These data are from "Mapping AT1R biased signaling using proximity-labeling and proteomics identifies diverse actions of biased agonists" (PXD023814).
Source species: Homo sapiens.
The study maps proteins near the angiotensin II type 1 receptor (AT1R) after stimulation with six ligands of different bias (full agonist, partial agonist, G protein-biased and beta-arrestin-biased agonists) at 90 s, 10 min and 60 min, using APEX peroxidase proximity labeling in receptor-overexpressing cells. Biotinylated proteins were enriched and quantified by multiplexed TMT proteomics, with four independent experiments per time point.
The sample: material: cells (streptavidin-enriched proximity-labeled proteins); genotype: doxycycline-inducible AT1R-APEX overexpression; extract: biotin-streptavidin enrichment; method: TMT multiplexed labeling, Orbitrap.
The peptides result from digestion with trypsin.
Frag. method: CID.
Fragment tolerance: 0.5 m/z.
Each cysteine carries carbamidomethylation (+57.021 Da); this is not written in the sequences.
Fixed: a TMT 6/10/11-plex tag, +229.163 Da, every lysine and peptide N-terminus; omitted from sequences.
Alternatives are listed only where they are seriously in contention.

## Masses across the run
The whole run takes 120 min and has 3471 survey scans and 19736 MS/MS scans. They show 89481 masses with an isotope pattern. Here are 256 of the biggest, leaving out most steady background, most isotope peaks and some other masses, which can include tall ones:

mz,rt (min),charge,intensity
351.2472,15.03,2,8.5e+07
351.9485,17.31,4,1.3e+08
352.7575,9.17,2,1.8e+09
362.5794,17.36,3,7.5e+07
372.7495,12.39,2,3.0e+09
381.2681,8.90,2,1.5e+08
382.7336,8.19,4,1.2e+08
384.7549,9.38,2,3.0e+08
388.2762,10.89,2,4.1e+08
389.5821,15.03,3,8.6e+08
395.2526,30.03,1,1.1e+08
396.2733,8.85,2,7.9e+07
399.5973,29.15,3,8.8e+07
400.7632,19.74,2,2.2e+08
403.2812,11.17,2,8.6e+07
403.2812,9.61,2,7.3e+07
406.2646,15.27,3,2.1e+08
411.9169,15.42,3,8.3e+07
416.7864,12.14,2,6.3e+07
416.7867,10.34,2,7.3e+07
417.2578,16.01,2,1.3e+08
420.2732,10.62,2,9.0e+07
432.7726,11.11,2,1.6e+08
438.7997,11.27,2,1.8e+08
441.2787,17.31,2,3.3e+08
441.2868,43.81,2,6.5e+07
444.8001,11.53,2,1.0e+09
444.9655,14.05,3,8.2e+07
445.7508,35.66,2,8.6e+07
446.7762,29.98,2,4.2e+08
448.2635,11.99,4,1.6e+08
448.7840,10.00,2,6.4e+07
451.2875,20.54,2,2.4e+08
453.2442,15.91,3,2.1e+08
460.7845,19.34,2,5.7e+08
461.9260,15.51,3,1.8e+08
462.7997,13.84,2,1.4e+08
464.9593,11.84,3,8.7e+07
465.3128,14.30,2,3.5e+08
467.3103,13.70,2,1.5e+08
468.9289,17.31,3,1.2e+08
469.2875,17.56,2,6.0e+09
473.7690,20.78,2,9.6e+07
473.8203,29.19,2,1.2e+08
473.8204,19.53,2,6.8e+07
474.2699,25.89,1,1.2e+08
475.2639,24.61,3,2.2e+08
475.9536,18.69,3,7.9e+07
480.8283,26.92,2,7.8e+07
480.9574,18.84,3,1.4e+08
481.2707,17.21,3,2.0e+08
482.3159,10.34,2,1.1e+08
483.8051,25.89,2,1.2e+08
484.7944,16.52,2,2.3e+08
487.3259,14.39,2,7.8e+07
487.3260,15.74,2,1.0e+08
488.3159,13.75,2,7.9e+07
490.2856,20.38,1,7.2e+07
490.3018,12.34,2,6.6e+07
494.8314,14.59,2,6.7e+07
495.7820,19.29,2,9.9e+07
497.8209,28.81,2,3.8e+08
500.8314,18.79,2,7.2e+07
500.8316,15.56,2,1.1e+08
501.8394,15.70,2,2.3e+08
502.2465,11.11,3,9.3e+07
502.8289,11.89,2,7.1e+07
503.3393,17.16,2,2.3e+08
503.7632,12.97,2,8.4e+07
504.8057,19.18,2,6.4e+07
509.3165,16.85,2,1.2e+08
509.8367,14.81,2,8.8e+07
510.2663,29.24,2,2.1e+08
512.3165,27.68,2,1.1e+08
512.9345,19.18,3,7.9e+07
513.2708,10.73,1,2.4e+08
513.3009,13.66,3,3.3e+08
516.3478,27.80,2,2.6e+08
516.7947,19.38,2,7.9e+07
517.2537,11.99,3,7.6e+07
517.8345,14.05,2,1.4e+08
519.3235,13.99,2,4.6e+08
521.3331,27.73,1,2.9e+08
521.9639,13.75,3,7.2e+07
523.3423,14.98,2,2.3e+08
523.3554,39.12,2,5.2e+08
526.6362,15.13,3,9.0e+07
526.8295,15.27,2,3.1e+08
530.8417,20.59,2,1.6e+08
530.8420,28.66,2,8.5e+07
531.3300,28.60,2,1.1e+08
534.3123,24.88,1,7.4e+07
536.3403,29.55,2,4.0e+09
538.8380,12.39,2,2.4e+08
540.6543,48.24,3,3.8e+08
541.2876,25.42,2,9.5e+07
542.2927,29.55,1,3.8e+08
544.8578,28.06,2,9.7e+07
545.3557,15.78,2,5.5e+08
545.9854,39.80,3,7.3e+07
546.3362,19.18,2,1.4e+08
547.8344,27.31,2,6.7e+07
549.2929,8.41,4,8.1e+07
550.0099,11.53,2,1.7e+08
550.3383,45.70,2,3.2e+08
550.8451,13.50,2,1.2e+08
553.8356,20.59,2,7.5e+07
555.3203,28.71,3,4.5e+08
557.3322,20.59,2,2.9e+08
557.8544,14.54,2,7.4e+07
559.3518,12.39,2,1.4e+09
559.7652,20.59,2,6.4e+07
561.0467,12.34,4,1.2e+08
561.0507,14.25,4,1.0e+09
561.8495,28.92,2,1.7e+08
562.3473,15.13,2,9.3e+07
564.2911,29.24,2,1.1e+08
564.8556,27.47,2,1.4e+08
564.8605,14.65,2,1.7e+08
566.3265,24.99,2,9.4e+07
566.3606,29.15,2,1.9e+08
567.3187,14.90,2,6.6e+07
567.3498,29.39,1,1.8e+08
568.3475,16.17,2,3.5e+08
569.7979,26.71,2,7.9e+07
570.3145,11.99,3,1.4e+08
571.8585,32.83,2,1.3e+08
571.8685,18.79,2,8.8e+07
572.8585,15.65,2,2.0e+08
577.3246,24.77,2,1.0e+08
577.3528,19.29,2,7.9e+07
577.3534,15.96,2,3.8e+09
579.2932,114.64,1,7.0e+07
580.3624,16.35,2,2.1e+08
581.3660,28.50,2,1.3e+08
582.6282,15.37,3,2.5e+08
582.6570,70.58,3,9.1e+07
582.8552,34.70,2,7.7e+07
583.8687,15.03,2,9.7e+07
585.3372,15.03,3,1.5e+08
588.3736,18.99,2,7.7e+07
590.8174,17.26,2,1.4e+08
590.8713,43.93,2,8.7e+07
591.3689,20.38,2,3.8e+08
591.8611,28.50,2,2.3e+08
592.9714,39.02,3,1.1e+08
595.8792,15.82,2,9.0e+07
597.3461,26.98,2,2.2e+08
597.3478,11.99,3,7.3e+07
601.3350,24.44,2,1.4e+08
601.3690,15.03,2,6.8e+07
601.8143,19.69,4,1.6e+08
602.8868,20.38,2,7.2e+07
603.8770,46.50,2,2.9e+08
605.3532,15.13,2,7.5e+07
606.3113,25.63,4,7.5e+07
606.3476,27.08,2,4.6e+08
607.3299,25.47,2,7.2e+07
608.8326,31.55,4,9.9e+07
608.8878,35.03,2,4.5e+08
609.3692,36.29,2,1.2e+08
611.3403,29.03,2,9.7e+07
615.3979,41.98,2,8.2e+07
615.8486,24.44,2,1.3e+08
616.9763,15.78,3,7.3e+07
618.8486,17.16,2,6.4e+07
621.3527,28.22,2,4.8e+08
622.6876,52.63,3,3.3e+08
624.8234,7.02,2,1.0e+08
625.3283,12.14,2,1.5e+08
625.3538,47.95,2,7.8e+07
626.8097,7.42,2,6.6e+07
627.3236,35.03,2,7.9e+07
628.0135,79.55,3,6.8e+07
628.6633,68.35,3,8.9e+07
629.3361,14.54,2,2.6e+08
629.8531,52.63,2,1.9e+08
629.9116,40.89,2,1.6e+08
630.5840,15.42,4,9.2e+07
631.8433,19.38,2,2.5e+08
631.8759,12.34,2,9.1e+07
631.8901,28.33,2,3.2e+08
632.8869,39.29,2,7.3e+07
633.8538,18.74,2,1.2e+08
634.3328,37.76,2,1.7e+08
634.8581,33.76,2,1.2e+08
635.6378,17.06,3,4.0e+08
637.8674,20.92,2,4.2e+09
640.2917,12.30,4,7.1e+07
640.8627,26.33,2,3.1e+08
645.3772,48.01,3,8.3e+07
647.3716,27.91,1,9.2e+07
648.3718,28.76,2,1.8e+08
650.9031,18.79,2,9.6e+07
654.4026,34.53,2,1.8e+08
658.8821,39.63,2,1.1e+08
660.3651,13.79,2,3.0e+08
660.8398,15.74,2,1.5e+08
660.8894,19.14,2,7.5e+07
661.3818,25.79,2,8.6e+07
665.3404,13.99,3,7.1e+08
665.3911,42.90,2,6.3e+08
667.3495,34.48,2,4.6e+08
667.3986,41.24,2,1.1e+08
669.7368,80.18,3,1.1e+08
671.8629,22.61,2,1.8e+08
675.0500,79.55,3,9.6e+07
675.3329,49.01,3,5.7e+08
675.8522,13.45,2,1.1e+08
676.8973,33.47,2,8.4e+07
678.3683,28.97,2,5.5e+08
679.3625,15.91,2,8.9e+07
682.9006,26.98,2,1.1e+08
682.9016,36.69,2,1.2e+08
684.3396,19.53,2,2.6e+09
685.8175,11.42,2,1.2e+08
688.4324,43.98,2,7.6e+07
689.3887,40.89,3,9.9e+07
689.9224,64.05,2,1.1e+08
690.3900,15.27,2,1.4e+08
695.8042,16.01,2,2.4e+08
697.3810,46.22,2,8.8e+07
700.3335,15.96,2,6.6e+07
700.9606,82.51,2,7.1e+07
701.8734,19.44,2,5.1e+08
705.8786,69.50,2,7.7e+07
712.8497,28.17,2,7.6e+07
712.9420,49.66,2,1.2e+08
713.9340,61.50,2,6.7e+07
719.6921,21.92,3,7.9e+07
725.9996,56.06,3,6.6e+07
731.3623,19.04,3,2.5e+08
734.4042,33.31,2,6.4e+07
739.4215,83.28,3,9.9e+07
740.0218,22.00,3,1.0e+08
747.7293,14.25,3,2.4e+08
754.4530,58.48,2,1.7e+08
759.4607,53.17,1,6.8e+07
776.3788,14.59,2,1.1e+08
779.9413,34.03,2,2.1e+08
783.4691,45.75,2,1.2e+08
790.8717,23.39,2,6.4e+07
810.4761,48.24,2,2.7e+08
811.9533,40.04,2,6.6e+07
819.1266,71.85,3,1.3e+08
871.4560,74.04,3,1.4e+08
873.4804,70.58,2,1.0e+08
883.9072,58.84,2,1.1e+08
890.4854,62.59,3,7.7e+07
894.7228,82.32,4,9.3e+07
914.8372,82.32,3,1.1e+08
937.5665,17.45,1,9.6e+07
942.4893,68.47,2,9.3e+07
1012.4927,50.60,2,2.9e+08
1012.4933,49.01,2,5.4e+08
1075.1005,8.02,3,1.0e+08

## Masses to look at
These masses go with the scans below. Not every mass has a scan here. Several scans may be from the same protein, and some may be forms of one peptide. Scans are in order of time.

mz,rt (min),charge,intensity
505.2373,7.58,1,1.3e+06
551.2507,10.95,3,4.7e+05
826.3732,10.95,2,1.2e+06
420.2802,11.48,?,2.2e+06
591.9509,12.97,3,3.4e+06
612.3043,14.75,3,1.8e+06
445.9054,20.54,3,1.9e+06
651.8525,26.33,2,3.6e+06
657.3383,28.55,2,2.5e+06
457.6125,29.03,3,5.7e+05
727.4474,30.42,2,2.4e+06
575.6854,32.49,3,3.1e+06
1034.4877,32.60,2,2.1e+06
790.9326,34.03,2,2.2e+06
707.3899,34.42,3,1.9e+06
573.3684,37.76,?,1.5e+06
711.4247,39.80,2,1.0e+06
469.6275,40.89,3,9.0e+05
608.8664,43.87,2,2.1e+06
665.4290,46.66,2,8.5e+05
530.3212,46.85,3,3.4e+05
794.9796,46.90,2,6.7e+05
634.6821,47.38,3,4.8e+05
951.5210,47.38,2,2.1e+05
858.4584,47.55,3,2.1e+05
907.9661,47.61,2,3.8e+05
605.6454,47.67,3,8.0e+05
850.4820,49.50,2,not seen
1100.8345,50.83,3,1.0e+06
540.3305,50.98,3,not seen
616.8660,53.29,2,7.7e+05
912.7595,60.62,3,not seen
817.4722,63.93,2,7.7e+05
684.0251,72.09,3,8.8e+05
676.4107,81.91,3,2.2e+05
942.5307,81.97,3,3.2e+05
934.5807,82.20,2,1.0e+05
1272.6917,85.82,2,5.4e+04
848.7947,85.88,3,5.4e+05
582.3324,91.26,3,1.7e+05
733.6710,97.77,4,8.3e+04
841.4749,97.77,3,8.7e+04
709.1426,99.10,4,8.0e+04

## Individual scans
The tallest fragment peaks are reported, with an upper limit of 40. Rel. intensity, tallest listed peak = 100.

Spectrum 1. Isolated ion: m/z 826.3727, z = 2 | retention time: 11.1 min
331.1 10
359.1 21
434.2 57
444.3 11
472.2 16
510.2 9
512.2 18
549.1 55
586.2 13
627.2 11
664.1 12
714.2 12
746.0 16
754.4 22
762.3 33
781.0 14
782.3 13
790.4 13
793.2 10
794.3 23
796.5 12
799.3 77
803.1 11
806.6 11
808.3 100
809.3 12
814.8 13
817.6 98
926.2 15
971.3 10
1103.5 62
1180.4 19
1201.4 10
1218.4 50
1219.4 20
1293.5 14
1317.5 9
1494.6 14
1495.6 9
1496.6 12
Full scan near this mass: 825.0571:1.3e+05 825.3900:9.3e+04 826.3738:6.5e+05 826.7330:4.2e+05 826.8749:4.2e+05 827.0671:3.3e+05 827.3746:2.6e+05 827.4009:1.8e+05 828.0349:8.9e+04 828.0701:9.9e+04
What each peak is:
434.2  y3
549.1  y4
664.1  y5
1180.4  y9
1293.5  y10
359.1  b1
472.2  b2
586.2  b3
714.2  b4
1103.5  b7
1218.4  b8
1317.5  b9
971.3  b6-NH3
1201.4  b8-NH3
331.1  a1
444.3  a2
817.6  precursor-H2O²⁺
1219.4  b8+i
Proposed peptide: EINQNCDDVCR (0.99)
From: Ras-related protein Rab-35 (RAB35, Q15286)

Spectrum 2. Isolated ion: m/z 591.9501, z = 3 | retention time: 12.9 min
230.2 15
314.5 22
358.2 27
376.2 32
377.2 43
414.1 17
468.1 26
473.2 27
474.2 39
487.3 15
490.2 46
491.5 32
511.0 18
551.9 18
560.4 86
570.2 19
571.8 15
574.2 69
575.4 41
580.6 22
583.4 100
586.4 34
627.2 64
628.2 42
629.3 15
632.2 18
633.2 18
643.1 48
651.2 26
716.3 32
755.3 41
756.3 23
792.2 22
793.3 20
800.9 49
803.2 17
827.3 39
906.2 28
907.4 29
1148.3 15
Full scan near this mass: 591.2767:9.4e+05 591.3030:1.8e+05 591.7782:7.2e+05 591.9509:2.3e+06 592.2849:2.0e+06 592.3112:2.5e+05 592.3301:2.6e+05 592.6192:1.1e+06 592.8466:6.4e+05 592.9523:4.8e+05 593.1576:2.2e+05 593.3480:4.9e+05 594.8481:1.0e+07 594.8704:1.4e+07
What each peak is:
377.2  y3
490.2  y4
627.2  y5
314.5  y5²⁺
755.3  y6
491.5  y8²⁺
571.8  y9²⁺
651.2  y11²⁺
474.2  b2
632.2  b4
792.2  b5
906.2  b6
574.2  b8²⁺
643.1  b9²⁺
800.9  b12²⁺
473.2  y4-NH3
756.3  y6+i
Proposed peptide: EDTGCNLQHISDR (0.99)
From: Cyclin-Y (CCNY, Q8ND76)

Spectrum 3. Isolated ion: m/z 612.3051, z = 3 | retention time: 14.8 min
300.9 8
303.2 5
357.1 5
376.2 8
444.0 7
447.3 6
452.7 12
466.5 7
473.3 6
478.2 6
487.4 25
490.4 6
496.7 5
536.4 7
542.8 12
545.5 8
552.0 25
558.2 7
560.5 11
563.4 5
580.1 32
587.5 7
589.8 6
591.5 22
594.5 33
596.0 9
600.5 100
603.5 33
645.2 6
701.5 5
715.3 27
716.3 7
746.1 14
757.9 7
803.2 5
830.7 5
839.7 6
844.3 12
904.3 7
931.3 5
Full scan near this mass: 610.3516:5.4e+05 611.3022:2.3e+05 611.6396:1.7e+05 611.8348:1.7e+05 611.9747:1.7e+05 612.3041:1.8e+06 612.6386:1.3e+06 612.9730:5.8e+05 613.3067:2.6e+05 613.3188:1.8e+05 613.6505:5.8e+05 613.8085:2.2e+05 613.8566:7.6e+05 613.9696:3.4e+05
What each peak is:
303.2  y2
600.5  y5
300.9  y5²⁺
715.3  y6
844.3  y7
931.3  y8
596.0  y11²⁺
558.2  b3
645.2  b4
746.1  b5
803.2  b6
904.3  b7
452.7  b7²⁺
560.5  b9²⁺
830.7  b14²⁺
487.4  b8-H2O²⁺
716.3  y6+i
Proposed peptide: VN[+0.9840]NSTGTSEDPSLQR (0.65); else VNN[+0.9840]STGTSEDPSLQR (0.35)
From: BAR/IMD domain-containing adapter protein 2-like 1 (BAIAP2L1, Q9UHR4)

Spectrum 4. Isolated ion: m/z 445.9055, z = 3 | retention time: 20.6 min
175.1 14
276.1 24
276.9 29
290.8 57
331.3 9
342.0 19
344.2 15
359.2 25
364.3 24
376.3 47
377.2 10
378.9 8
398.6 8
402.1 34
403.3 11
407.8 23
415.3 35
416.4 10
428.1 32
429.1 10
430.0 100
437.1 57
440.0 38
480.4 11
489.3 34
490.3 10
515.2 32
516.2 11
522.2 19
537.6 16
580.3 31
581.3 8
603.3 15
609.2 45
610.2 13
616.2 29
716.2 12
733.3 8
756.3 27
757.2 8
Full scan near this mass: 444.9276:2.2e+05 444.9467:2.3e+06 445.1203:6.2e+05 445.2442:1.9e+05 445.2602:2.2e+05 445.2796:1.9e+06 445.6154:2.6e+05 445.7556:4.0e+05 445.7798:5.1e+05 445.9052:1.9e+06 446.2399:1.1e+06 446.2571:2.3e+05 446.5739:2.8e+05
What each peak is:
175.1  y1
359.2  y3
522.2  y4
609.2  y5
756.3  y6
378.9  y6²⁺
344.2  b1
580.3  b3
290.8  b3²⁺
364.3  b4²⁺
407.8  b5²⁺
489.3  b6²⁺
480.4  b6-H2O²⁺
415.3  a2
440.0  precursor-H2O³⁺
610.2  y5+i
757.2  y6+i
Proposed peptide: NVHFSYPSR (0.99)
From: ATP-dependent translocase ABCB1 (ABCB1, P08183)

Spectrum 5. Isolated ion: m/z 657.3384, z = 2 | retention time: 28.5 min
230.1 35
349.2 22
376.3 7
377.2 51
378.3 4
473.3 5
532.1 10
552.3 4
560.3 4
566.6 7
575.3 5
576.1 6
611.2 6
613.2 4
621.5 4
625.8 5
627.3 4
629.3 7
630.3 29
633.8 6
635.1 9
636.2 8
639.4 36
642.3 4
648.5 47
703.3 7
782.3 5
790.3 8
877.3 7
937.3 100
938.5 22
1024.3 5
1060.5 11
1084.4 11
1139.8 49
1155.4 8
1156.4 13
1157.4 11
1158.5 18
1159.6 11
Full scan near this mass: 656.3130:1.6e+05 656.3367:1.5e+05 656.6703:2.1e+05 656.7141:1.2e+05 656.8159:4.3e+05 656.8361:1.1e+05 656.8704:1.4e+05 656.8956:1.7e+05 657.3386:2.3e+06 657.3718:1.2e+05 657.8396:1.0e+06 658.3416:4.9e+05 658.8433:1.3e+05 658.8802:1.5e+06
What each peak is:
611.2  y5
937.3  y8
377.2  b1
575.3  b3
703.3  b4
790.3  b5
877.3  b6
1024.3  b7
349.2  a1
648.5  precursor-H2O²⁺
378.3  b1+i
Proposed peptide: FPTQSSFDR (0.99)
From: Protein TANC2 (TANC2, Q9HCD6)

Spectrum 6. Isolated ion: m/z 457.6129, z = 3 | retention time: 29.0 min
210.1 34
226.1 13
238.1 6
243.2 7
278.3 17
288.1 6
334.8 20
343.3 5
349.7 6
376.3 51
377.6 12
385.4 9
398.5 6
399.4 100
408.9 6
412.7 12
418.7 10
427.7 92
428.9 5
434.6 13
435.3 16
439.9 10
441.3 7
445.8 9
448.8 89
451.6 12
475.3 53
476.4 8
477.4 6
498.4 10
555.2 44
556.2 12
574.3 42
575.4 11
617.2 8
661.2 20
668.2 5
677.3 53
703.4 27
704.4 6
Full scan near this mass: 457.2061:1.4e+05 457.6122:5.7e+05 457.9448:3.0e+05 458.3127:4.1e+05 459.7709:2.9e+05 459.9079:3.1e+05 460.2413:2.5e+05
What each peak is:
376.3  y1
475.3  y2
238.1  y2²⁺
574.3  y3
703.4  y4
408.9  y5²⁺
555.2  b3
278.3  b3²⁺
668.2  b4
334.8  b4²⁺
399.4  b5²⁺
448.8  b6²⁺
498.4  b7²⁺
343.3  y4-H2O²⁺
439.9  b6-H2O²⁺
451.6  precursor-H2O³⁺
476.4  y2+i
556.2  b3+i
575.4  y3+i
704.4  y4+i
Proposed peptide: MGHIEVVK (0.99)
From: Serine/threonine-protein phosphatase 6 regulatory ankyrin repeat subunit A (ANKRD28, O15084)

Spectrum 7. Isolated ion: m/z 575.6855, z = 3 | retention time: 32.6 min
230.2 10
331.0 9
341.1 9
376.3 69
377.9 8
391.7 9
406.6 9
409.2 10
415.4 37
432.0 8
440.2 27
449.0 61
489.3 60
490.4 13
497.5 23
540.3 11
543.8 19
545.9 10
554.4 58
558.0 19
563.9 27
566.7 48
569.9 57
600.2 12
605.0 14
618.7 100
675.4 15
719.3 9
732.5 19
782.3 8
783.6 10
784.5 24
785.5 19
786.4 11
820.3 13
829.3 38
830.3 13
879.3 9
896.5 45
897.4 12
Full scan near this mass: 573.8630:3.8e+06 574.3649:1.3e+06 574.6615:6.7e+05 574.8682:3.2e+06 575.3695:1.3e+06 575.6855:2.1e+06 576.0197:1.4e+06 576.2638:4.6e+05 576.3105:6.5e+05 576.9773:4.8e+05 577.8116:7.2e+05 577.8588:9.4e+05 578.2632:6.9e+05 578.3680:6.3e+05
What each peak is:
376.3  y1
489.3  y2
732.5  y4
829.3  y5
415.4  y5²⁺
782.3  b5
391.7  b5²⁺
896.5  b6
449.0  b6²⁺
497.5  b7²⁺
554.4  b8²⁺
618.7  b9²⁺
675.4  b10²⁺
569.9  precursor-H2O³⁺
490.4  y2+i
830.3  y5+i
897.4  b6+i
Proposed peptide: RPISVNPNEIK (0.99)
From: Protein TANC2 (TANC2, Q9HCD6)

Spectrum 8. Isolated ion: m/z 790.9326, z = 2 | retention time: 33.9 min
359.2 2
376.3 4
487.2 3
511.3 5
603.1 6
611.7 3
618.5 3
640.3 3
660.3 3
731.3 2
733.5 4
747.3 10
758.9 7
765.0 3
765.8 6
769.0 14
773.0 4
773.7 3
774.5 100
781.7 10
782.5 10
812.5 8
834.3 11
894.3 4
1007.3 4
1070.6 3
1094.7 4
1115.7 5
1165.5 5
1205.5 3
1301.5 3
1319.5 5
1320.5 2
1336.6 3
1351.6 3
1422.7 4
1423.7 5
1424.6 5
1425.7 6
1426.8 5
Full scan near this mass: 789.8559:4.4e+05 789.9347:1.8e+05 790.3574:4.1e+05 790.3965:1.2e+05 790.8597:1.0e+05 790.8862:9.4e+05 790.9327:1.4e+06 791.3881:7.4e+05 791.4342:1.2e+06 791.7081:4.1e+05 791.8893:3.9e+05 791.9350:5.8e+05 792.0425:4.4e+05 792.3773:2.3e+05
What each peak is:
1165.5  y10
731.3  b5
894.3  b6
1007.3  b7
781.7  precursor-H2O²⁺
Proposed peptide: SVSNNYIQTLGR (0.60)
From: Catenin delta-1 (CTNND1, O60716), if the peptide is right

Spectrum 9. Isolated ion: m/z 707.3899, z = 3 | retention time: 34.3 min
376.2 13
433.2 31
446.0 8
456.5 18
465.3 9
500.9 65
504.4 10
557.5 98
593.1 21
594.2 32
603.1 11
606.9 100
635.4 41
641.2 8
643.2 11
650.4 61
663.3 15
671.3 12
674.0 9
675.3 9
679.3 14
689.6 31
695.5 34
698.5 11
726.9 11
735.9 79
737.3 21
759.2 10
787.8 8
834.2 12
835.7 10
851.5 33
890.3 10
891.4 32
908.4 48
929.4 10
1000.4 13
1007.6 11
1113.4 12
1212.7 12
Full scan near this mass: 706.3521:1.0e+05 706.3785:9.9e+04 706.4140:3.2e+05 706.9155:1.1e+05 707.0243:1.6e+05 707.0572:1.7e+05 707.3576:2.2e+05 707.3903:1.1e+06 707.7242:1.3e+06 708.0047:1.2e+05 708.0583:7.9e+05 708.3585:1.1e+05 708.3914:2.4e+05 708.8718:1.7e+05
What each peak is:
376.2  y1
433.2  y2
593.1  y3
650.4  y4
737.3  y5
851.5  y6
908.4  y7
1007.6  y8
504.4  y8²⁺
929.4  b7
465.3  b7²⁺
1000.4  b8
500.9  b8²⁺
1113.4  b9
557.5  b9²⁺
1212.7  b10
606.9  b10²⁺
635.4  b11²⁺
735.9  b13²⁺
446.0  y7-H2O²⁺
726.9  b13-H2O²⁺
Proposed peptide: VQSGQTVALVGNSGCGK (0.99)
From: ATP-dependent translocase ABCB1 (ABCB1, P08183)

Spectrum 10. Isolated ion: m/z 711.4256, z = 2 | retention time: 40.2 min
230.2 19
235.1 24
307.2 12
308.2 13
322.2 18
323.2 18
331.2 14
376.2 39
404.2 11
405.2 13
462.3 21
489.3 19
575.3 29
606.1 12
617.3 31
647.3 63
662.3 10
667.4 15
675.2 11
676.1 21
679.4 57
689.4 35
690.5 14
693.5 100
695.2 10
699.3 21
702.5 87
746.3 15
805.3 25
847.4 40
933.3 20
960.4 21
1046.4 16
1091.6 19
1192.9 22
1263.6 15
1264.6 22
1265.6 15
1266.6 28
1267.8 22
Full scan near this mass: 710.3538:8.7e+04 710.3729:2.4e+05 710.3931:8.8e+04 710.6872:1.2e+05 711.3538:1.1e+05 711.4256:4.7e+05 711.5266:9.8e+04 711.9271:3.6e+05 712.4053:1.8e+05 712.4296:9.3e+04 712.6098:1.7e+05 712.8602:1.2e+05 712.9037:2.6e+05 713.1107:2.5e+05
What each peak is:
376.2  y1
489.3  y2
617.3  y3
746.3  y4
847.4  y5
960.4  y6
1091.6  y7
331.2  b1
462.3  b2
575.3  b3
805.3  b5
933.3  b6
1046.4  b7
702.5  precursor-H2O²⁺
Proposed peptide: TMITEQLK (0.99)
From: Nardilysin (NRDC, O43847)

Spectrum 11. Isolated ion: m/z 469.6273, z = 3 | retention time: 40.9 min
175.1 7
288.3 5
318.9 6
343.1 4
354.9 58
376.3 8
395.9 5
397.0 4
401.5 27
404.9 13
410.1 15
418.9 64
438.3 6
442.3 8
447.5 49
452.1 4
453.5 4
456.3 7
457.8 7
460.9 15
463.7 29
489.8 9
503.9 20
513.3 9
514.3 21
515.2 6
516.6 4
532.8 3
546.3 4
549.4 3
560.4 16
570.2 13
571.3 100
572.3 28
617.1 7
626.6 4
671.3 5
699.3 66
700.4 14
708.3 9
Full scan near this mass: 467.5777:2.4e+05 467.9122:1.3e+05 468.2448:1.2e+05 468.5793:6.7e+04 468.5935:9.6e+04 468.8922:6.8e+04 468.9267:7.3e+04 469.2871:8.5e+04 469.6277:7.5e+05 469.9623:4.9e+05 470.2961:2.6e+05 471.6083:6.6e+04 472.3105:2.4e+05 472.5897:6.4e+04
What each peak is:
175.1  y1
288.3  y2
514.3  y4
571.3  y5
708.3  y6
354.9  y6²⁺
532.8  y10²⁺
343.1  b1
442.3  b2
513.3  b3
570.2  b4
699.3  b5
418.9  b6²⁺
447.5  b7²⁺
503.9  b8²⁺
560.4  b9²⁺
463.7  precursor-H2O³⁺
515.2  y4+i
572.3  y5+i
700.4  b5+i
Proposed peptide: LVAGEHGLIIR (0.99)
From: Nardilysin (NRDC, O43847)

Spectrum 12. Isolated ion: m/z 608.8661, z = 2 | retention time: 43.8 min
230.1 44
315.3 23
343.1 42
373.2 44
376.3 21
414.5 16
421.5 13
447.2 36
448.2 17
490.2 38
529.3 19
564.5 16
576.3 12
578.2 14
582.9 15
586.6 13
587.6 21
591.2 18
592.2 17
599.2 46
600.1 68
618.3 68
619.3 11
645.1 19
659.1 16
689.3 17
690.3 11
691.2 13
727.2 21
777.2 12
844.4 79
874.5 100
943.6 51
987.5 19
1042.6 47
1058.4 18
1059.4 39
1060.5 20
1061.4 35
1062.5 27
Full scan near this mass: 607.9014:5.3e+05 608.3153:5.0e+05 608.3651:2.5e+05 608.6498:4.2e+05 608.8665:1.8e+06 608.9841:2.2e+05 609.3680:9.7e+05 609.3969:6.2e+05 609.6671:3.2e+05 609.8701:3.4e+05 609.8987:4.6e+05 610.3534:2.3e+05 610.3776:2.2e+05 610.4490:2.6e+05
What each peak is:
373.2  y3
599.2  y5
727.2  y6
874.5  y7
343.1  b1
490.2  b2
618.3  b3
844.4  b5
943.6  b6
1042.6  b7
315.3  a1
600.1  precursor-H2O²⁺
619.3  b3+i
Proposed peptide: LFQPEVVR (0.99)
From: Catenin delta-1 (CTNND1, O60716)

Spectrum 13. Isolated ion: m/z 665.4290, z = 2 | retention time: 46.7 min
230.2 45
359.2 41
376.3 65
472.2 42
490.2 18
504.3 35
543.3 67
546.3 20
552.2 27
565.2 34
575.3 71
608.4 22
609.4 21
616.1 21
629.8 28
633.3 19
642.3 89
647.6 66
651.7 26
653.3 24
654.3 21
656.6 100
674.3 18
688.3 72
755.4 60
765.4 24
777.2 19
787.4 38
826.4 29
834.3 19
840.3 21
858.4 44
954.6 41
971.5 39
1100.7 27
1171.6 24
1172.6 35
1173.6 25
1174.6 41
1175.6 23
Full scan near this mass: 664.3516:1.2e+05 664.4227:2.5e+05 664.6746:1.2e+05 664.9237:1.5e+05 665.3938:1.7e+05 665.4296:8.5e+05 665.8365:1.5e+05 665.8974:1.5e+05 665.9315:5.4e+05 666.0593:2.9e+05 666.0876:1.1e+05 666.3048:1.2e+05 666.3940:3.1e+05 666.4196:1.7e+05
What each peak is:
376.3  y1
504.3  y2
575.3  y3
688.3  y4
787.4  y5
858.4  y6
971.5  y7
359.2  b1
472.2  b2
543.3  b3
642.3  b4
755.4  b5
826.4  b6
954.6  b7
656.6  precursor-H2O²⁺
Proposed peptide: ELAVLAQK (0.99)
From: Arsenite methyltransferase (AS3MT, Q9HBK9)

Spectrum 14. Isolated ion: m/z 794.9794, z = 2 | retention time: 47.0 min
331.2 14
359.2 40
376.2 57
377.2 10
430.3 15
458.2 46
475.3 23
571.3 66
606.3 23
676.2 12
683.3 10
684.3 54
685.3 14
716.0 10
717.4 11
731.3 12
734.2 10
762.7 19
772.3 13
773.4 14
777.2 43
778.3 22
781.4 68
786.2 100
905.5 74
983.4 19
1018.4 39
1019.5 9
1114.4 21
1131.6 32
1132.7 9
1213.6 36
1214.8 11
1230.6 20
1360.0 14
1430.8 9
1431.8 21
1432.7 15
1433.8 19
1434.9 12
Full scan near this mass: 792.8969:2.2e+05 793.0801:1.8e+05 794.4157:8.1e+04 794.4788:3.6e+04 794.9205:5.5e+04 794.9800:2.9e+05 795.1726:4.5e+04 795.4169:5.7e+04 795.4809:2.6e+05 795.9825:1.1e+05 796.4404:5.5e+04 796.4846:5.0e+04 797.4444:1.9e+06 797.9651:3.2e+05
What each peak is:
376.2  y1
475.3  y2
606.3  y3
734.2  y4
905.5  y6
1018.4  y7
1131.6  y8
1230.6  y9
359.2  b1
458.2  b2
571.3  b3
684.3  b4
983.4  b7
1114.4  b8
1213.6  b9
717.4  y4-NH3
773.4  y5-H2O
331.2  a1
430.3  a2
786.2  precursor-H2O²⁺
377.2  y1+i
685.3  b4+i
1019.5  y7+i
1132.7  y8+i
Proposed peptide: EVLINGQMVK (0.99)
From: Palmitoyltransferase ZDHHC18 (ZDHHC18, Q9NUE0)

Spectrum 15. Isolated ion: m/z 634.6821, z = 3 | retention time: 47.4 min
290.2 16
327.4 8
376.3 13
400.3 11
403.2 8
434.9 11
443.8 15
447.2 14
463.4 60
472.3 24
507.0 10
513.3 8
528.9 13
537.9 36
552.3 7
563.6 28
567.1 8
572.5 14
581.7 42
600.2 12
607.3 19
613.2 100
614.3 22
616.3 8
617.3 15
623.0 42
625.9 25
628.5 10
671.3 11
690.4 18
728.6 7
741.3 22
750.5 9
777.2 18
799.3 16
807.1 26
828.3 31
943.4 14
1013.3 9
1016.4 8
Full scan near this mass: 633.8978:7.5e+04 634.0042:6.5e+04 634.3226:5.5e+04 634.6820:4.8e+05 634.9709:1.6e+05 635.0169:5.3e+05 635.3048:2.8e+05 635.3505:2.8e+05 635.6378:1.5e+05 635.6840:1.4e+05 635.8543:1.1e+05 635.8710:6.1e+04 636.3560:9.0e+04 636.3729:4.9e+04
What each peak is:
290.2  y2
403.2  y3
613.2  y5
741.3  y6
828.3  y7
1016.4  y9
552.3  y10²⁺
616.3  y11²⁺
513.3  b3
600.2  b4
671.3  b5
799.3  b6
400.3  b6²⁺
443.8  b7²⁺
943.4  b8
472.3  b8²⁺
537.9  b9²⁺
581.7  b10²⁺
750.5  b13²⁺
807.1  b14²⁺
607.3  y11-H2O²⁺
463.4  b8-H2O²⁺
528.9  b9-H2O²⁺
628.5  precursor-H2O³⁺
614.3  y5+i
Proposed peptide: VIASAQSGMSQPLLDR (0.99)
From: Ephrin type-B receptor 3 (EPHB3, P54753)

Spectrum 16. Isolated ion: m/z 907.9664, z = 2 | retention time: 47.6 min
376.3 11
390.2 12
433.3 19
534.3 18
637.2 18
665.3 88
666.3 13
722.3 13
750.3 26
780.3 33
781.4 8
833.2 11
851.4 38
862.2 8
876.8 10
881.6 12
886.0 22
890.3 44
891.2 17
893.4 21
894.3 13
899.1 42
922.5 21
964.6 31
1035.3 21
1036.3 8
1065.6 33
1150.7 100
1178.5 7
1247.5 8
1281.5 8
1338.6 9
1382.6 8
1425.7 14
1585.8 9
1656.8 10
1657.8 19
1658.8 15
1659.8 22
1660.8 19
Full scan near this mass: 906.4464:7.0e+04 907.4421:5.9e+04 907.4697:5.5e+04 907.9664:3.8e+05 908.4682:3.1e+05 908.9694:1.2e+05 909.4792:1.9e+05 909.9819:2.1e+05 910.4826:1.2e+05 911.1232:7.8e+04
What each peak is:
376.3  y1
433.3  y2
534.3  y3
665.3  y4
780.3  y5
893.4  y6
964.6  y7
1065.6  y8
1178.5  y9
1338.6  y10
1425.7  y11
390.2  b1
637.2  b3
750.3  b4
851.4  b5
922.5  b6
1035.3  b7
1150.7  b8
1281.5  b9
1382.6  b10
833.2  b5-H2O
722.3  a4
899.1  precursor-H2O²⁺
666.3  y4+i
781.4  y5+i
894.3  y6+i
1036.3  b7+i
Proposed peptide: CSCLTALDMTGK (0.99)
From: Disco-interacting protein 2 homolog B (DIP2B, Q9P265)

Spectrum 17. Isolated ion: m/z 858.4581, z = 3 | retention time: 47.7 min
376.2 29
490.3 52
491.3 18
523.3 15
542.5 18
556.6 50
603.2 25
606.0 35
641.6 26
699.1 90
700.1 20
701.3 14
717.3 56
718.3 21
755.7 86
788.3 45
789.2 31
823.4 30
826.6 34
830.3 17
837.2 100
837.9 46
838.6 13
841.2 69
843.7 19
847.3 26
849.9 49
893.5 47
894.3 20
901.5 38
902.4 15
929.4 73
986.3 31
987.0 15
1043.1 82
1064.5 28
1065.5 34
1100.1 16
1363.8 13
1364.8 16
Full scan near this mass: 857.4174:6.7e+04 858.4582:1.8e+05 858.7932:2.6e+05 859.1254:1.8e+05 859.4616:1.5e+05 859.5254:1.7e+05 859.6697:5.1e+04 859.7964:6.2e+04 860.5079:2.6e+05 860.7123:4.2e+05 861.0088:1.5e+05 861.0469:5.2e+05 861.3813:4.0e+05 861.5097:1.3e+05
What each peak is:
376.2  y1
490.3  y2
603.2  y3
717.3  y4
788.3  y5
901.5  y6
1064.5  y7
1363.8  y10
556.6  b10²⁺
606.0  b11²⁺
641.6  b12²⁺
699.1  b13²⁺
755.7  b14²⁺
837.2  b15²⁺
893.5  b16²⁺
929.4  b17²⁺
986.3  b18²⁺
491.3  y2+i
718.3  y4+i
902.4  y6+i
Proposed peptide: AGASCPSGGHVADIYLANINK (0.99)
From: SLIT-ROBO Rho GTPase-activating protein 2 (SRGAP2, O75044)

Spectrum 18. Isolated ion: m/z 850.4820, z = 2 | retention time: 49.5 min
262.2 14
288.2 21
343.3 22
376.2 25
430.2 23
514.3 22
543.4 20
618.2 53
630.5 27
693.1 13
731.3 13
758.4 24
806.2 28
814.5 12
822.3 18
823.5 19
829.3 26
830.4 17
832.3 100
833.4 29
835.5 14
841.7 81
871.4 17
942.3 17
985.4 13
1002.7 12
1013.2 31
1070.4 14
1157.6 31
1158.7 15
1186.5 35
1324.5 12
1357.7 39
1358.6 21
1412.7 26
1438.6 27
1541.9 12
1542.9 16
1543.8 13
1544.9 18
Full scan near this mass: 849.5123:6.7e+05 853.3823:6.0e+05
What each peak is:
288.2  y2
514.3  y4
829.3  y7
942.3  y8
1157.6  y10
1357.7  y12
343.3  b1
430.2  b2
543.4  b3
630.5  b4
758.4  b5
871.4  b6
985.4  b7
1186.5  b9
1412.7  b11
841.7  precursor-H2O²⁺
830.4  y7+i
1158.7  y10+i
1358.6  y12+i
Proposed peptide: LSLSQLNSNPELR (0.99)
From: Prominin-1 (PROM1, O43490)

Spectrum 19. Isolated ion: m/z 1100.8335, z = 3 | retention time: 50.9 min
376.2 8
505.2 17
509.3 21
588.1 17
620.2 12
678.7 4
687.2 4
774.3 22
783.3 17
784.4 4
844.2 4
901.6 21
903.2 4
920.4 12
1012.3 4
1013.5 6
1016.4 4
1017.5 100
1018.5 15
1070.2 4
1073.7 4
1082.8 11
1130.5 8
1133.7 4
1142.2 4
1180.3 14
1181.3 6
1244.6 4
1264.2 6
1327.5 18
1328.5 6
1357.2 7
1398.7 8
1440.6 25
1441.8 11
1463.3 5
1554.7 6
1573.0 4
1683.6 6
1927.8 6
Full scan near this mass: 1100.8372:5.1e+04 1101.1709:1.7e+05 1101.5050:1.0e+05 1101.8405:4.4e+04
What each peak is:
376.2  y1
505.2  y2
620.2  y3
783.3  y4
920.4  y5
1017.5  y6
1130.5  y7
1244.6  y8
687.2  y9²⁺
1264.2  y18²⁺
1357.2  y20²⁺
588.1  b3
774.3  b5
903.2  b6
1180.3  b8
1327.5  b9
1440.6  b10
1554.7  b11
1683.6  b12
1927.8  b14
1398.7  b21²⁺
1463.3  b22²⁺
509.3  y6²⁺ or b7²⁺
784.4  y4+i
1018.5  y6+i
1181.3  b8+i
1328.5  b9+i
1441.8  b10+i
Proposed peptide: NEDADENYFINEEDENLPHYDEK (0.99)
From: Phosphatidylinositol 3-kinase regulatory subunit gamma (PIK3R3, Q92569)

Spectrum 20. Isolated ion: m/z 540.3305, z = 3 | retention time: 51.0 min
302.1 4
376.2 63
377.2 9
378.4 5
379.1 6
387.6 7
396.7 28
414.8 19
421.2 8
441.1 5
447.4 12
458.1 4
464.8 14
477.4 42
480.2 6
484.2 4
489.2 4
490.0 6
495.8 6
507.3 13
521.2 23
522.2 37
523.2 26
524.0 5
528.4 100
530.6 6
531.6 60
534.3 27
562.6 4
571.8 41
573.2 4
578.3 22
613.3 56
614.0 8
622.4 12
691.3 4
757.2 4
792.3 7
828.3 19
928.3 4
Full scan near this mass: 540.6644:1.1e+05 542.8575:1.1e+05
What each peak is:
376.2  y1
477.4  y2
578.3  y3
691.3  y4
573.2  b3
928.3  b6
464.8  b6²⁺
521.2  b7²⁺
571.8  b8²⁺
622.4  b9²⁺
613.3  b9-H2O²⁺
534.3  precursor-H2O³⁺
377.2  y1+i
Proposed peptide: NTQLLELTTK (0.99)
From: Phospholipid-transporting ATPase IH (ATP11A, P98196)

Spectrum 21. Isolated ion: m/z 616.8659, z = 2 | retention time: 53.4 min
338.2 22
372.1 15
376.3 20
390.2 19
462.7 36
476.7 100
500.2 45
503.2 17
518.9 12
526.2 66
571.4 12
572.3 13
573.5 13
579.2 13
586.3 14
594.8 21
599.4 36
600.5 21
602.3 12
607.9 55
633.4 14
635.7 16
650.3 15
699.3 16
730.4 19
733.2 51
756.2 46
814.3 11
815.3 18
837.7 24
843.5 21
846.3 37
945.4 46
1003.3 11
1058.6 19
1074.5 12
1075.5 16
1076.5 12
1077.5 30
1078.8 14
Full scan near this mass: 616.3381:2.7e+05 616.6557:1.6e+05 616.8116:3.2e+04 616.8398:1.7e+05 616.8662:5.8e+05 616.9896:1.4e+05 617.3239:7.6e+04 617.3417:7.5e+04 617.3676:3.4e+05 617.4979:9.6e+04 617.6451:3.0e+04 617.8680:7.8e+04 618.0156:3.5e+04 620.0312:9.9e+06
What each peak is:
500.2  y4
730.4  y6
843.5  y7
390.2  b1
503.2  b2
733.2  b4
846.3  b5
945.4  b6
1058.6  b7
586.3  b3-H2O
607.9  precursor-H2O²⁺
Proposed peptide: CITELVLR (0.99)
From: Ras-related protein Rab-35 (RAB35, Q15286)

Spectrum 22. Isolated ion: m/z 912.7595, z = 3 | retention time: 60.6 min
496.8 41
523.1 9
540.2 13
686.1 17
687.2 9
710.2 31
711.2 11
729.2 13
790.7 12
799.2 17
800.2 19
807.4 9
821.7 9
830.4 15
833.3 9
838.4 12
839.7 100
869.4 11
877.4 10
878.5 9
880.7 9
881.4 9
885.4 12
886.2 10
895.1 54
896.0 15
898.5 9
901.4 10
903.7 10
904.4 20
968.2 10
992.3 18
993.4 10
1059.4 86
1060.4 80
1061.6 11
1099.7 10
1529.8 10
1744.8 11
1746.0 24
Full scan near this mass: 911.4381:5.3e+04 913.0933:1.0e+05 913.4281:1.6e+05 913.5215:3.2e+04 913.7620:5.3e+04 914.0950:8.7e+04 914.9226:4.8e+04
What each peak is:
540.2  y4
710.2  y6
838.4  y7
895.1  y8
992.3  y9
496.8  y9²⁺
790.7  y14²⁺
839.7  y15²⁺
799.2  b5
1059.4  b7
1744.8  b13
523.1  y4-NH3
877.4  y8-H2O
830.4  y15-H2O²⁺
711.2  y6+i
896.0  y8+i
993.4  y9+i
Proposed peptide: EPLDDLFPNDEDDPGQGIQQQH (0.90)
From: Kinesin light chain 1 (KLC1, Q07866)

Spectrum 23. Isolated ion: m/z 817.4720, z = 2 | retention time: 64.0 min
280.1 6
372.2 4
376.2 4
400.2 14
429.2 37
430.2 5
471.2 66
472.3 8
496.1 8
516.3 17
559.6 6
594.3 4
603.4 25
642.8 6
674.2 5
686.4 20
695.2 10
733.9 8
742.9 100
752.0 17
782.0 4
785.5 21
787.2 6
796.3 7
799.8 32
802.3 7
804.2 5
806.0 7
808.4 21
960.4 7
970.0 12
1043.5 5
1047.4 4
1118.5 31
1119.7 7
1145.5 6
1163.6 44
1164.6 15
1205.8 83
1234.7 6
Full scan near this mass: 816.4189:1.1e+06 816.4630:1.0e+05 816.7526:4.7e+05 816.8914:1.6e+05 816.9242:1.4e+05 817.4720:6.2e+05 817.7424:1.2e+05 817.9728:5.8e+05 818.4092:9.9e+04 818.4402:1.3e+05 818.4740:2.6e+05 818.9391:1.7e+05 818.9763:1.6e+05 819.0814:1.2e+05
What each peak is:
429.2  y4
516.3  y5
674.2  y7
1163.6  y12
1234.7  y13
400.2  b2
471.2  b3
960.4  b8
1047.4  b9
1118.5  b10
1145.5  y12-H2O
372.2  a2
808.4  precursor-H2O²⁺
430.2  y4+i
472.3  b3+i
1119.7  b10+i
1164.6  y12+i
Proposed peptide: GLAPPPPTSASPSLL (0.99)
From: WAS/WASL-interacting protein family member 2 (WIPF2, Q8TF74)

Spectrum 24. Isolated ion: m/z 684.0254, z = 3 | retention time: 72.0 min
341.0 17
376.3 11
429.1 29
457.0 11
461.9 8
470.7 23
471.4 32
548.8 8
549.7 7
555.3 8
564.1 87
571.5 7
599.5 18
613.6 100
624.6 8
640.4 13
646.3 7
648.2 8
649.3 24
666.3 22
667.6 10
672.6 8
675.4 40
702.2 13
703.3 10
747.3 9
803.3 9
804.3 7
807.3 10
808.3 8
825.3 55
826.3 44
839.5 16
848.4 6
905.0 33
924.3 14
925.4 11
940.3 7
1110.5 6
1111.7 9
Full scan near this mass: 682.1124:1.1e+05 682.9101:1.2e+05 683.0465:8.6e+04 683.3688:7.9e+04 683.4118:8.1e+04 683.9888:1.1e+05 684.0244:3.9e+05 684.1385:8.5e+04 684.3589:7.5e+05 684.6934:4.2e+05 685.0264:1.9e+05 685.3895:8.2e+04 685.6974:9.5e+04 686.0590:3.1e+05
What each peak is:
825.3  y7
924.3  y8
1110.5  y9
624.6  y10²⁺
702.2  b4
803.3  b5
940.3  b6
470.7  b6²⁺
564.1  b7²⁺
613.6  b8²⁺
848.4  b12²⁺
807.3  y7-H2O
Proposed peptide: LETETHWVPVSWLHS (0.90)
From: MAGUK p55 subfamily member 7 (MPP7, Q5T2T1)

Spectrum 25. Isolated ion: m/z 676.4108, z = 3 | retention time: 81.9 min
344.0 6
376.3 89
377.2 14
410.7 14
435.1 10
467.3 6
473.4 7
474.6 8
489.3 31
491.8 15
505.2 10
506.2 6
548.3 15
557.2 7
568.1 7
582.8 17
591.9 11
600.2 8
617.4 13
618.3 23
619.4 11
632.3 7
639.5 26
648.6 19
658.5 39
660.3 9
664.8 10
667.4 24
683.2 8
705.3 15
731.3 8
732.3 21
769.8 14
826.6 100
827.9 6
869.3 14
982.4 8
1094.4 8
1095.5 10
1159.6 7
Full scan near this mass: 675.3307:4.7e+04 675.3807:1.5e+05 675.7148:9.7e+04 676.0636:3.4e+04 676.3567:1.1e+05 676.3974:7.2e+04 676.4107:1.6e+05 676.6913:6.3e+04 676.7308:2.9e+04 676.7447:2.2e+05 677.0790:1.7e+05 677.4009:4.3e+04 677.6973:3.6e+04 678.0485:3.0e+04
What each peak is:
376.3  y1
489.3  y2
617.4  y3
732.3  y4
600.2  b3
869.3  b6
982.4  b7
491.8  b7²⁺
1095.5  b8
548.3  b8²⁺
591.9  b9²⁺
648.6  b10²⁺
826.6  b13²⁺
582.8  b9-H2O²⁺
639.5  b10-H2O²⁺
377.2  y1+i
Proposed peptide: EIQPTAILSLDQIK (0.99)
From: Protein sprouty homolog 1 (SPRY1, O43609)

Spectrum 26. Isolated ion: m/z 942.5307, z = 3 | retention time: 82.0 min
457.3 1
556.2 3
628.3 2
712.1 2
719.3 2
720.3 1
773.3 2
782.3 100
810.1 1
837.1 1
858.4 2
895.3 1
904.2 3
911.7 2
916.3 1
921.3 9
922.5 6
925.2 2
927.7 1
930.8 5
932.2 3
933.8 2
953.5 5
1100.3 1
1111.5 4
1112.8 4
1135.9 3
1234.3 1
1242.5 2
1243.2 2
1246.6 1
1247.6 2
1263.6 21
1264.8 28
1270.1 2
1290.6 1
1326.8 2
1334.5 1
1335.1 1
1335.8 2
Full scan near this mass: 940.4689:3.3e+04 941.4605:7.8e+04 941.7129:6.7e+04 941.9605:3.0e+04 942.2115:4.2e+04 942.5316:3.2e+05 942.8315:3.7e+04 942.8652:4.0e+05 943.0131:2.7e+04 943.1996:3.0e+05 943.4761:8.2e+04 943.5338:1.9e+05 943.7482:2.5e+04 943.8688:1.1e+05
What each peak is:
1111.5  y10
782.3  y14²⁺
953.5  y17²⁺
556.2  b3
719.3  b4
921.3  b6
1263.6  b9
720.3  b4+i
922.5  b6+i
Proposed peptide: INVYSDLNDPVVRPLGSENLLLR (0.90)
From: Phospholipid-transporting ATPase IH (ATP11A, P98196)

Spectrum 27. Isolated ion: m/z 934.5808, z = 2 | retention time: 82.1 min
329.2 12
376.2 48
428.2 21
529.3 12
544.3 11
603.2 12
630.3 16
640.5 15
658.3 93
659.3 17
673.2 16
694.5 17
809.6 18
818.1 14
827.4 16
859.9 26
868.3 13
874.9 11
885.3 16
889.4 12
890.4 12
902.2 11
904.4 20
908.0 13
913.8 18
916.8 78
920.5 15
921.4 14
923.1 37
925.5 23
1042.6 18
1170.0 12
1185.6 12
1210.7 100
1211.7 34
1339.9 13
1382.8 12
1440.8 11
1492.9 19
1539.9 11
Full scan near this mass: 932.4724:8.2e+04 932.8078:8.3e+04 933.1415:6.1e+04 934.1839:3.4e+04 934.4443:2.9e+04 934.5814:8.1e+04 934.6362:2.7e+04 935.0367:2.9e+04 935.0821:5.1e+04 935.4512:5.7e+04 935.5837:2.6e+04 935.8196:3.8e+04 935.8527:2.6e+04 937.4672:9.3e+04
What each peak is:
376.2  y1
1210.7  y9
1440.8  y11
1539.9  y12
329.2  b1
428.2  b2
529.3  b3
658.3  b4
1492.9  b12
630.3  a4
925.5  precursor-H2O²⁺
659.3  b4+i
1211.7  y9+i
Proposed peptide: VVTEPPVVTLLDK (0.99)
From: Volume-regulated anion channel subunit LRRC8E (LRRC8E, Q6NSJ5)

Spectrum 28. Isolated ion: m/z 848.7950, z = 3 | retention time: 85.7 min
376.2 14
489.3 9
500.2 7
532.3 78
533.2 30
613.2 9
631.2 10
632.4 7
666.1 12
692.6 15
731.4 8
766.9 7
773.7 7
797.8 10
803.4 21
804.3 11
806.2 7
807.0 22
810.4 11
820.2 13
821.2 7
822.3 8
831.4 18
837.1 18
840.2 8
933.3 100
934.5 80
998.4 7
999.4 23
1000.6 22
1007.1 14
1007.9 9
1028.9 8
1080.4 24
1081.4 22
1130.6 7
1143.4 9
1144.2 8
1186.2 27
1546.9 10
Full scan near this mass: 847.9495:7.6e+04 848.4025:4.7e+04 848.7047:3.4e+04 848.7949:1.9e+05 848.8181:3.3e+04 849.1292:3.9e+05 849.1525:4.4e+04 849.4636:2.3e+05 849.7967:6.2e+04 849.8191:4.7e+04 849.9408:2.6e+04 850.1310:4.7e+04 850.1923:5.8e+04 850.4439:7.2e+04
What each peak is:
532.3  y4
631.2  y5
803.4  y7
999.4  y9
500.2  y9²⁺
1143.4  y11
806.2  y16²⁺
820.2  b5
933.3  b6
773.7  b13²⁺
822.3  b14²⁺
1007.1  b18²⁺
613.2  y5-H2O
797.8  y16-NH3²⁺ or y16-H2O²⁺
533.2  y4+i
804.3  y7+i
821.2  b5+i
1144.2  y11+i
Proposed peptide: NTFEVIPVNSAGSPVGDVPFIR (0.90)
From: Disco-interacting protein 2 homolog B (DIP2B, Q9P265)

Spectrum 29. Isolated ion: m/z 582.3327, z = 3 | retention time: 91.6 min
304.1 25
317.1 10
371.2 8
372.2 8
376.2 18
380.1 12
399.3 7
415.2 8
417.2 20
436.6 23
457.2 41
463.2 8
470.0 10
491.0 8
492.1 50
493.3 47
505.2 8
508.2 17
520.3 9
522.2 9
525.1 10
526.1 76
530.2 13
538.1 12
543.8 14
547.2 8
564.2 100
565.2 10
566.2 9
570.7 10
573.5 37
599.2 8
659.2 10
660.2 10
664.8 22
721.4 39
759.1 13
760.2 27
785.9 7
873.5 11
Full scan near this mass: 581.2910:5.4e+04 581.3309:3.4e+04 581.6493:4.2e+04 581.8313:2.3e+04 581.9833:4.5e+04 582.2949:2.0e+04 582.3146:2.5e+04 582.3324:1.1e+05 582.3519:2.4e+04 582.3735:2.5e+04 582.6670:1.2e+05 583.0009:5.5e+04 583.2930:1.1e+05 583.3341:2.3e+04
What each peak is:
304.1  y2
417.2  y3
530.2  y4
659.2  y5
760.2  y6
873.5  y7
372.2  b2
660.2  b5
759.1  b6
436.6  b7²⁺
664.8  b11²⁺
721.4  b12²⁺
785.9  b13²⁺
399.3  y3-H2O
543.8  b9²⁺ or y9²⁺
Proposed peptide: AACGAVLLTELLER (0.99)
From: Solute carrier family 15 member 4 (SLC15A4, Q8N697)

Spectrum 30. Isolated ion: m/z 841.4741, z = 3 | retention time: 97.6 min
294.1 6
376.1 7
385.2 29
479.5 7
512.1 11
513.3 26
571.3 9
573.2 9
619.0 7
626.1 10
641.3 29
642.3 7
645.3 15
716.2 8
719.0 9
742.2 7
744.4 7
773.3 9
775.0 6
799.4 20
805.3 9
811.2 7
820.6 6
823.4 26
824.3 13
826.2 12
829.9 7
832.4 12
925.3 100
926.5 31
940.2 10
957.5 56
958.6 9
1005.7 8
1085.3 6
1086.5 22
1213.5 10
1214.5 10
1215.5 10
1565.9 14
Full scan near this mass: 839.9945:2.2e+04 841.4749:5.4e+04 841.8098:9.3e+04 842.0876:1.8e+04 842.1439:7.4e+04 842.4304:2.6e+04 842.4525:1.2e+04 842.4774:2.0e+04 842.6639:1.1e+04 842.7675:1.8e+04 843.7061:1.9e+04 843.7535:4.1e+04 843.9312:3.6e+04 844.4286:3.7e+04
What each peak is:
385.2  y3
513.3  y4
773.3  y6
957.5  y8
1086.5  y9
1215.5  y10
799.4  y14²⁺
571.3  b3
925.3  b7
619.0  b10²⁺
719.0  b12²⁺
832.4  b14²⁺
1005.7  b17²⁺
645.3  b11-H2O²⁺
940.2  b16-H2O²⁺
823.4  b14-H2O²⁺ or b14-NH3²⁺
926.5  b7+i
958.6  y8+i
Proposed peptide: LDIPSAVPLTAEEPSFLQPLR (0.99)
From: Inactive rhomboid protein 1 (RHBDF1, Q96CC6)

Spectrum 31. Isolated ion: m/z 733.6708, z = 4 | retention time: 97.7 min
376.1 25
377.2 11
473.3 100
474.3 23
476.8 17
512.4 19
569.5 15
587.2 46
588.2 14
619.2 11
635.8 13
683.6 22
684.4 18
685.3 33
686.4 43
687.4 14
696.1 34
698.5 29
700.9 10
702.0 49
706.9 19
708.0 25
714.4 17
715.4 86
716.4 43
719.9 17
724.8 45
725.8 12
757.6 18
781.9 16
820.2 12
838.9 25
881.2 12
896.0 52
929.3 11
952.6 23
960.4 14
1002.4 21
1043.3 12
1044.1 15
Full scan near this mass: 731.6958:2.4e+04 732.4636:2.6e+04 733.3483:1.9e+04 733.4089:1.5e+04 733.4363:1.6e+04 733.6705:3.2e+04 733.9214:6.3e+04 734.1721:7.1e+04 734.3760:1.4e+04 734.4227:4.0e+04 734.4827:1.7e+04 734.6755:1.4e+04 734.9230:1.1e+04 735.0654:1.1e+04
What each peak is:
376.1  y1
473.3  y2
715.4  y4
929.3  y6
685.3  y10²⁺
476.8  b6²⁺
512.4  b7²⁺
619.2  b9²⁺
781.9  b12²⁺
896.0  b14²⁺
1002.4  b16²⁺
587.2  y3 or b3
838.9  b13²⁺ or y13-H2O²⁺
952.6  b15²⁺ or b6
474.3  y2+i
716.4  y4+i
Proposed peptide: LFPHEVADVEPVLDLVTIQNPK (0.99)
From: Tubulin-specific chaperone D (TBCD, Q9BTW9)

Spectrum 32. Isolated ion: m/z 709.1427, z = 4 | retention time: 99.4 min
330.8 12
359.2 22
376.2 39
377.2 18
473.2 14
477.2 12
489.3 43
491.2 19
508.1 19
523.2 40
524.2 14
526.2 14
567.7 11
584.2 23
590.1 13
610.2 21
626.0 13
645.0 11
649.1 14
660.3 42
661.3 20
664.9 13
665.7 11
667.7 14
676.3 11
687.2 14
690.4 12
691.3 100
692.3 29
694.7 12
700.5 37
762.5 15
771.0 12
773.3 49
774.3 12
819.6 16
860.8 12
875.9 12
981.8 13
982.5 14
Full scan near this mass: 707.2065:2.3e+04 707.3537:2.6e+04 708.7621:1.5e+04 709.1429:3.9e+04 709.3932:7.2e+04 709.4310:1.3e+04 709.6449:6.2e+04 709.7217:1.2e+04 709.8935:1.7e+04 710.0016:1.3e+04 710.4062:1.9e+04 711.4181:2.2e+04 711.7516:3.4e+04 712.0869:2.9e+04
What each peak is:
376.2  y1
523.2  y2
660.3  y3
330.8  y3²⁺
676.3  y9²⁺
359.2  y1-NH3
982.5  b7-H2O
773.3  b5 or y4
981.8  b16²⁺ or y15²⁺
524.2  y2+i
661.3  y3+i
Proposed peptide: VELSDVQNPAISITENVLHFK and a sodium ion in place of a proton (+21.982 Da), position not fixed by the fragments (0.40)
From: Very-long-chain (3R)-3-hydroxyacyl-CoA dehydratase 3 (HACD3, Q9P035), if the peptide is right

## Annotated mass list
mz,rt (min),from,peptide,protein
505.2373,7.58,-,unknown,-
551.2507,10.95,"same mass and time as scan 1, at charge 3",EINQNCDDVCR,RAB35
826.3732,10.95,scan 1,EINQNCDDVCR,RAB35
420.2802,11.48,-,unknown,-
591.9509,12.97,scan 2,EDTGCNLQHISDR,CCNY
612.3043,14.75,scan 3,VN[+0.9840]NSTGTSEDPSLQR (site uncertain),BAIAP2L1
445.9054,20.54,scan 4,NVHFSYPSR,ABCB1
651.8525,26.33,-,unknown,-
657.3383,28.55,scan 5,FPTQSSFDR,TANC2
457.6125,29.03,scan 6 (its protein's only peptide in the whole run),MGHIEVVK,ANKRD28 (rests on one peptide)
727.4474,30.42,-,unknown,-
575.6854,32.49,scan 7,RPISVNPNEIK,TANC2
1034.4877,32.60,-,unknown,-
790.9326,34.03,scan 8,SVSNNYIQTLGR (uncertain),"CTNND1, if the peptide is right"
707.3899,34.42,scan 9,VQSGQTVALVGNSGCGK,ABCB1
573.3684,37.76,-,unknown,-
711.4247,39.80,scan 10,TMITEQLK,NRDC
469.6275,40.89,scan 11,LVAGEHGLIIR,NRDC
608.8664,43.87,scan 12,LFQPEVVR,CTNND1
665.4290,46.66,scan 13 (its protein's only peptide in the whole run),ELAVLAQK,AS3MT (rests on one peptide)
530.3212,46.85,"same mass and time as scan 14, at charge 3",EVLINGQMVK,ZDHHC18
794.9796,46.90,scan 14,EVLINGQMVK,ZDHHC18
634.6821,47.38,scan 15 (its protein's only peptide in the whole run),VIASAQSGMSQPLLDR,EPHB3 (rests on one peptide)
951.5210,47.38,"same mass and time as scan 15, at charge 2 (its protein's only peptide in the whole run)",VIASAQSGMSQPLLDR,EPHB3 (rests on one peptide)
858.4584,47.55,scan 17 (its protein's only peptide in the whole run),AGASCPSGGHVADIYLANINK,SRGAP2 (rests on one peptide)
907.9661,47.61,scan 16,CSCLTALDMTGK,DIP2B
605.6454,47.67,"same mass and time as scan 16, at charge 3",CSCLTALDMTGK,DIP2B
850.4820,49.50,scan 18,LSLSQLNSNPELR,PROM1
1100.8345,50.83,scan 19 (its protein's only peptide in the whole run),NEDADENYFINEEDENLPHYDEK,PIK3R3 (rests on one peptide)
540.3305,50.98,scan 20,NTQLLELTTK,ATP11A
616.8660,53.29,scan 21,CITELVLR,RAB35
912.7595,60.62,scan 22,EPLDDLFPNDEDDPGQGIQQQH,KLC1
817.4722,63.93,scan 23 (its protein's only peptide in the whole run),GLAPPPPTSASPSLL,WIPF2 (rests on one peptide)
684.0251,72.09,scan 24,LETETHWVPVSWLHS,MPP7
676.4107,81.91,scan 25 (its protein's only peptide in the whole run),EIQPTAILSLDQIK,SPRY1 (rests on one peptide)
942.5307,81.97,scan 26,INVYSDLNDPVVRPLGSENLLLR,ATP11A
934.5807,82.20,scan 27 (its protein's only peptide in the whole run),VVTEPPVVTLLDK,LRRC8E (rests on one peptide)
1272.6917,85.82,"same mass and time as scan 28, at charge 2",NTFEVIPVNSAGSPVGDVPFIR,DIP2B
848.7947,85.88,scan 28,NTFEVIPVNSAGSPVGDVPFIR,DIP2B
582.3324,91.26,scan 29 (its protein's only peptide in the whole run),AACGAVLLTELLER,SLC15A4 (rests on one peptide)
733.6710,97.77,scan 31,LFPHEVADVEPVLDLVTIQNPK,TBCD
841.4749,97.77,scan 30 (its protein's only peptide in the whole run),LDIPSAVPLTAEEPSFLQPLR,RHBDF1 (rests on one peptide)
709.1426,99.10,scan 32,VELSDVQNPAISITENVLHFK + a sodium ion in place of a proton (+21.982 Da) (site open) (only a guess),"HACD3, if the peptide is right"

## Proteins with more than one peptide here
- Scans 1 and 21: 2 peptides of Ras-related protein Rab-35 (RAB35, Q15286). These scans cover residues 105-115 and 163-170 of its 201 residues.
- Scans 4 and 9: 2 peptides of ATP-dependent translocase ABCB1 (ABCB1, P08183). These scans cover residues 396-404 and 417-433 of its 1280 residues.
- Scans 5 and 7: 2 peptides of Protein TANC2 (TANC2, Q9HCD6). These scans cover residues 695-703 and 1753-1763 of its 1990 residues.
- Scans 10 and 11: 2 peptides of Nardilysin (NRDC, O43847). These scans cover residues 752-762 and 792-799 of its 1151 residues.
- Scans 16 and 28: 2 peptides of Disco-interacting protein 2 homolog B (DIP2B, Q9P265). These scans cover residues 353-364 and 772-793 of its 1576 residues.
- Scans 20 and 26: 2 peptides of Phospholipid-transporting ATPase IH (ATP11A, P98196). These scans cover residues 230-252 and 707-716 of its 1134 residues.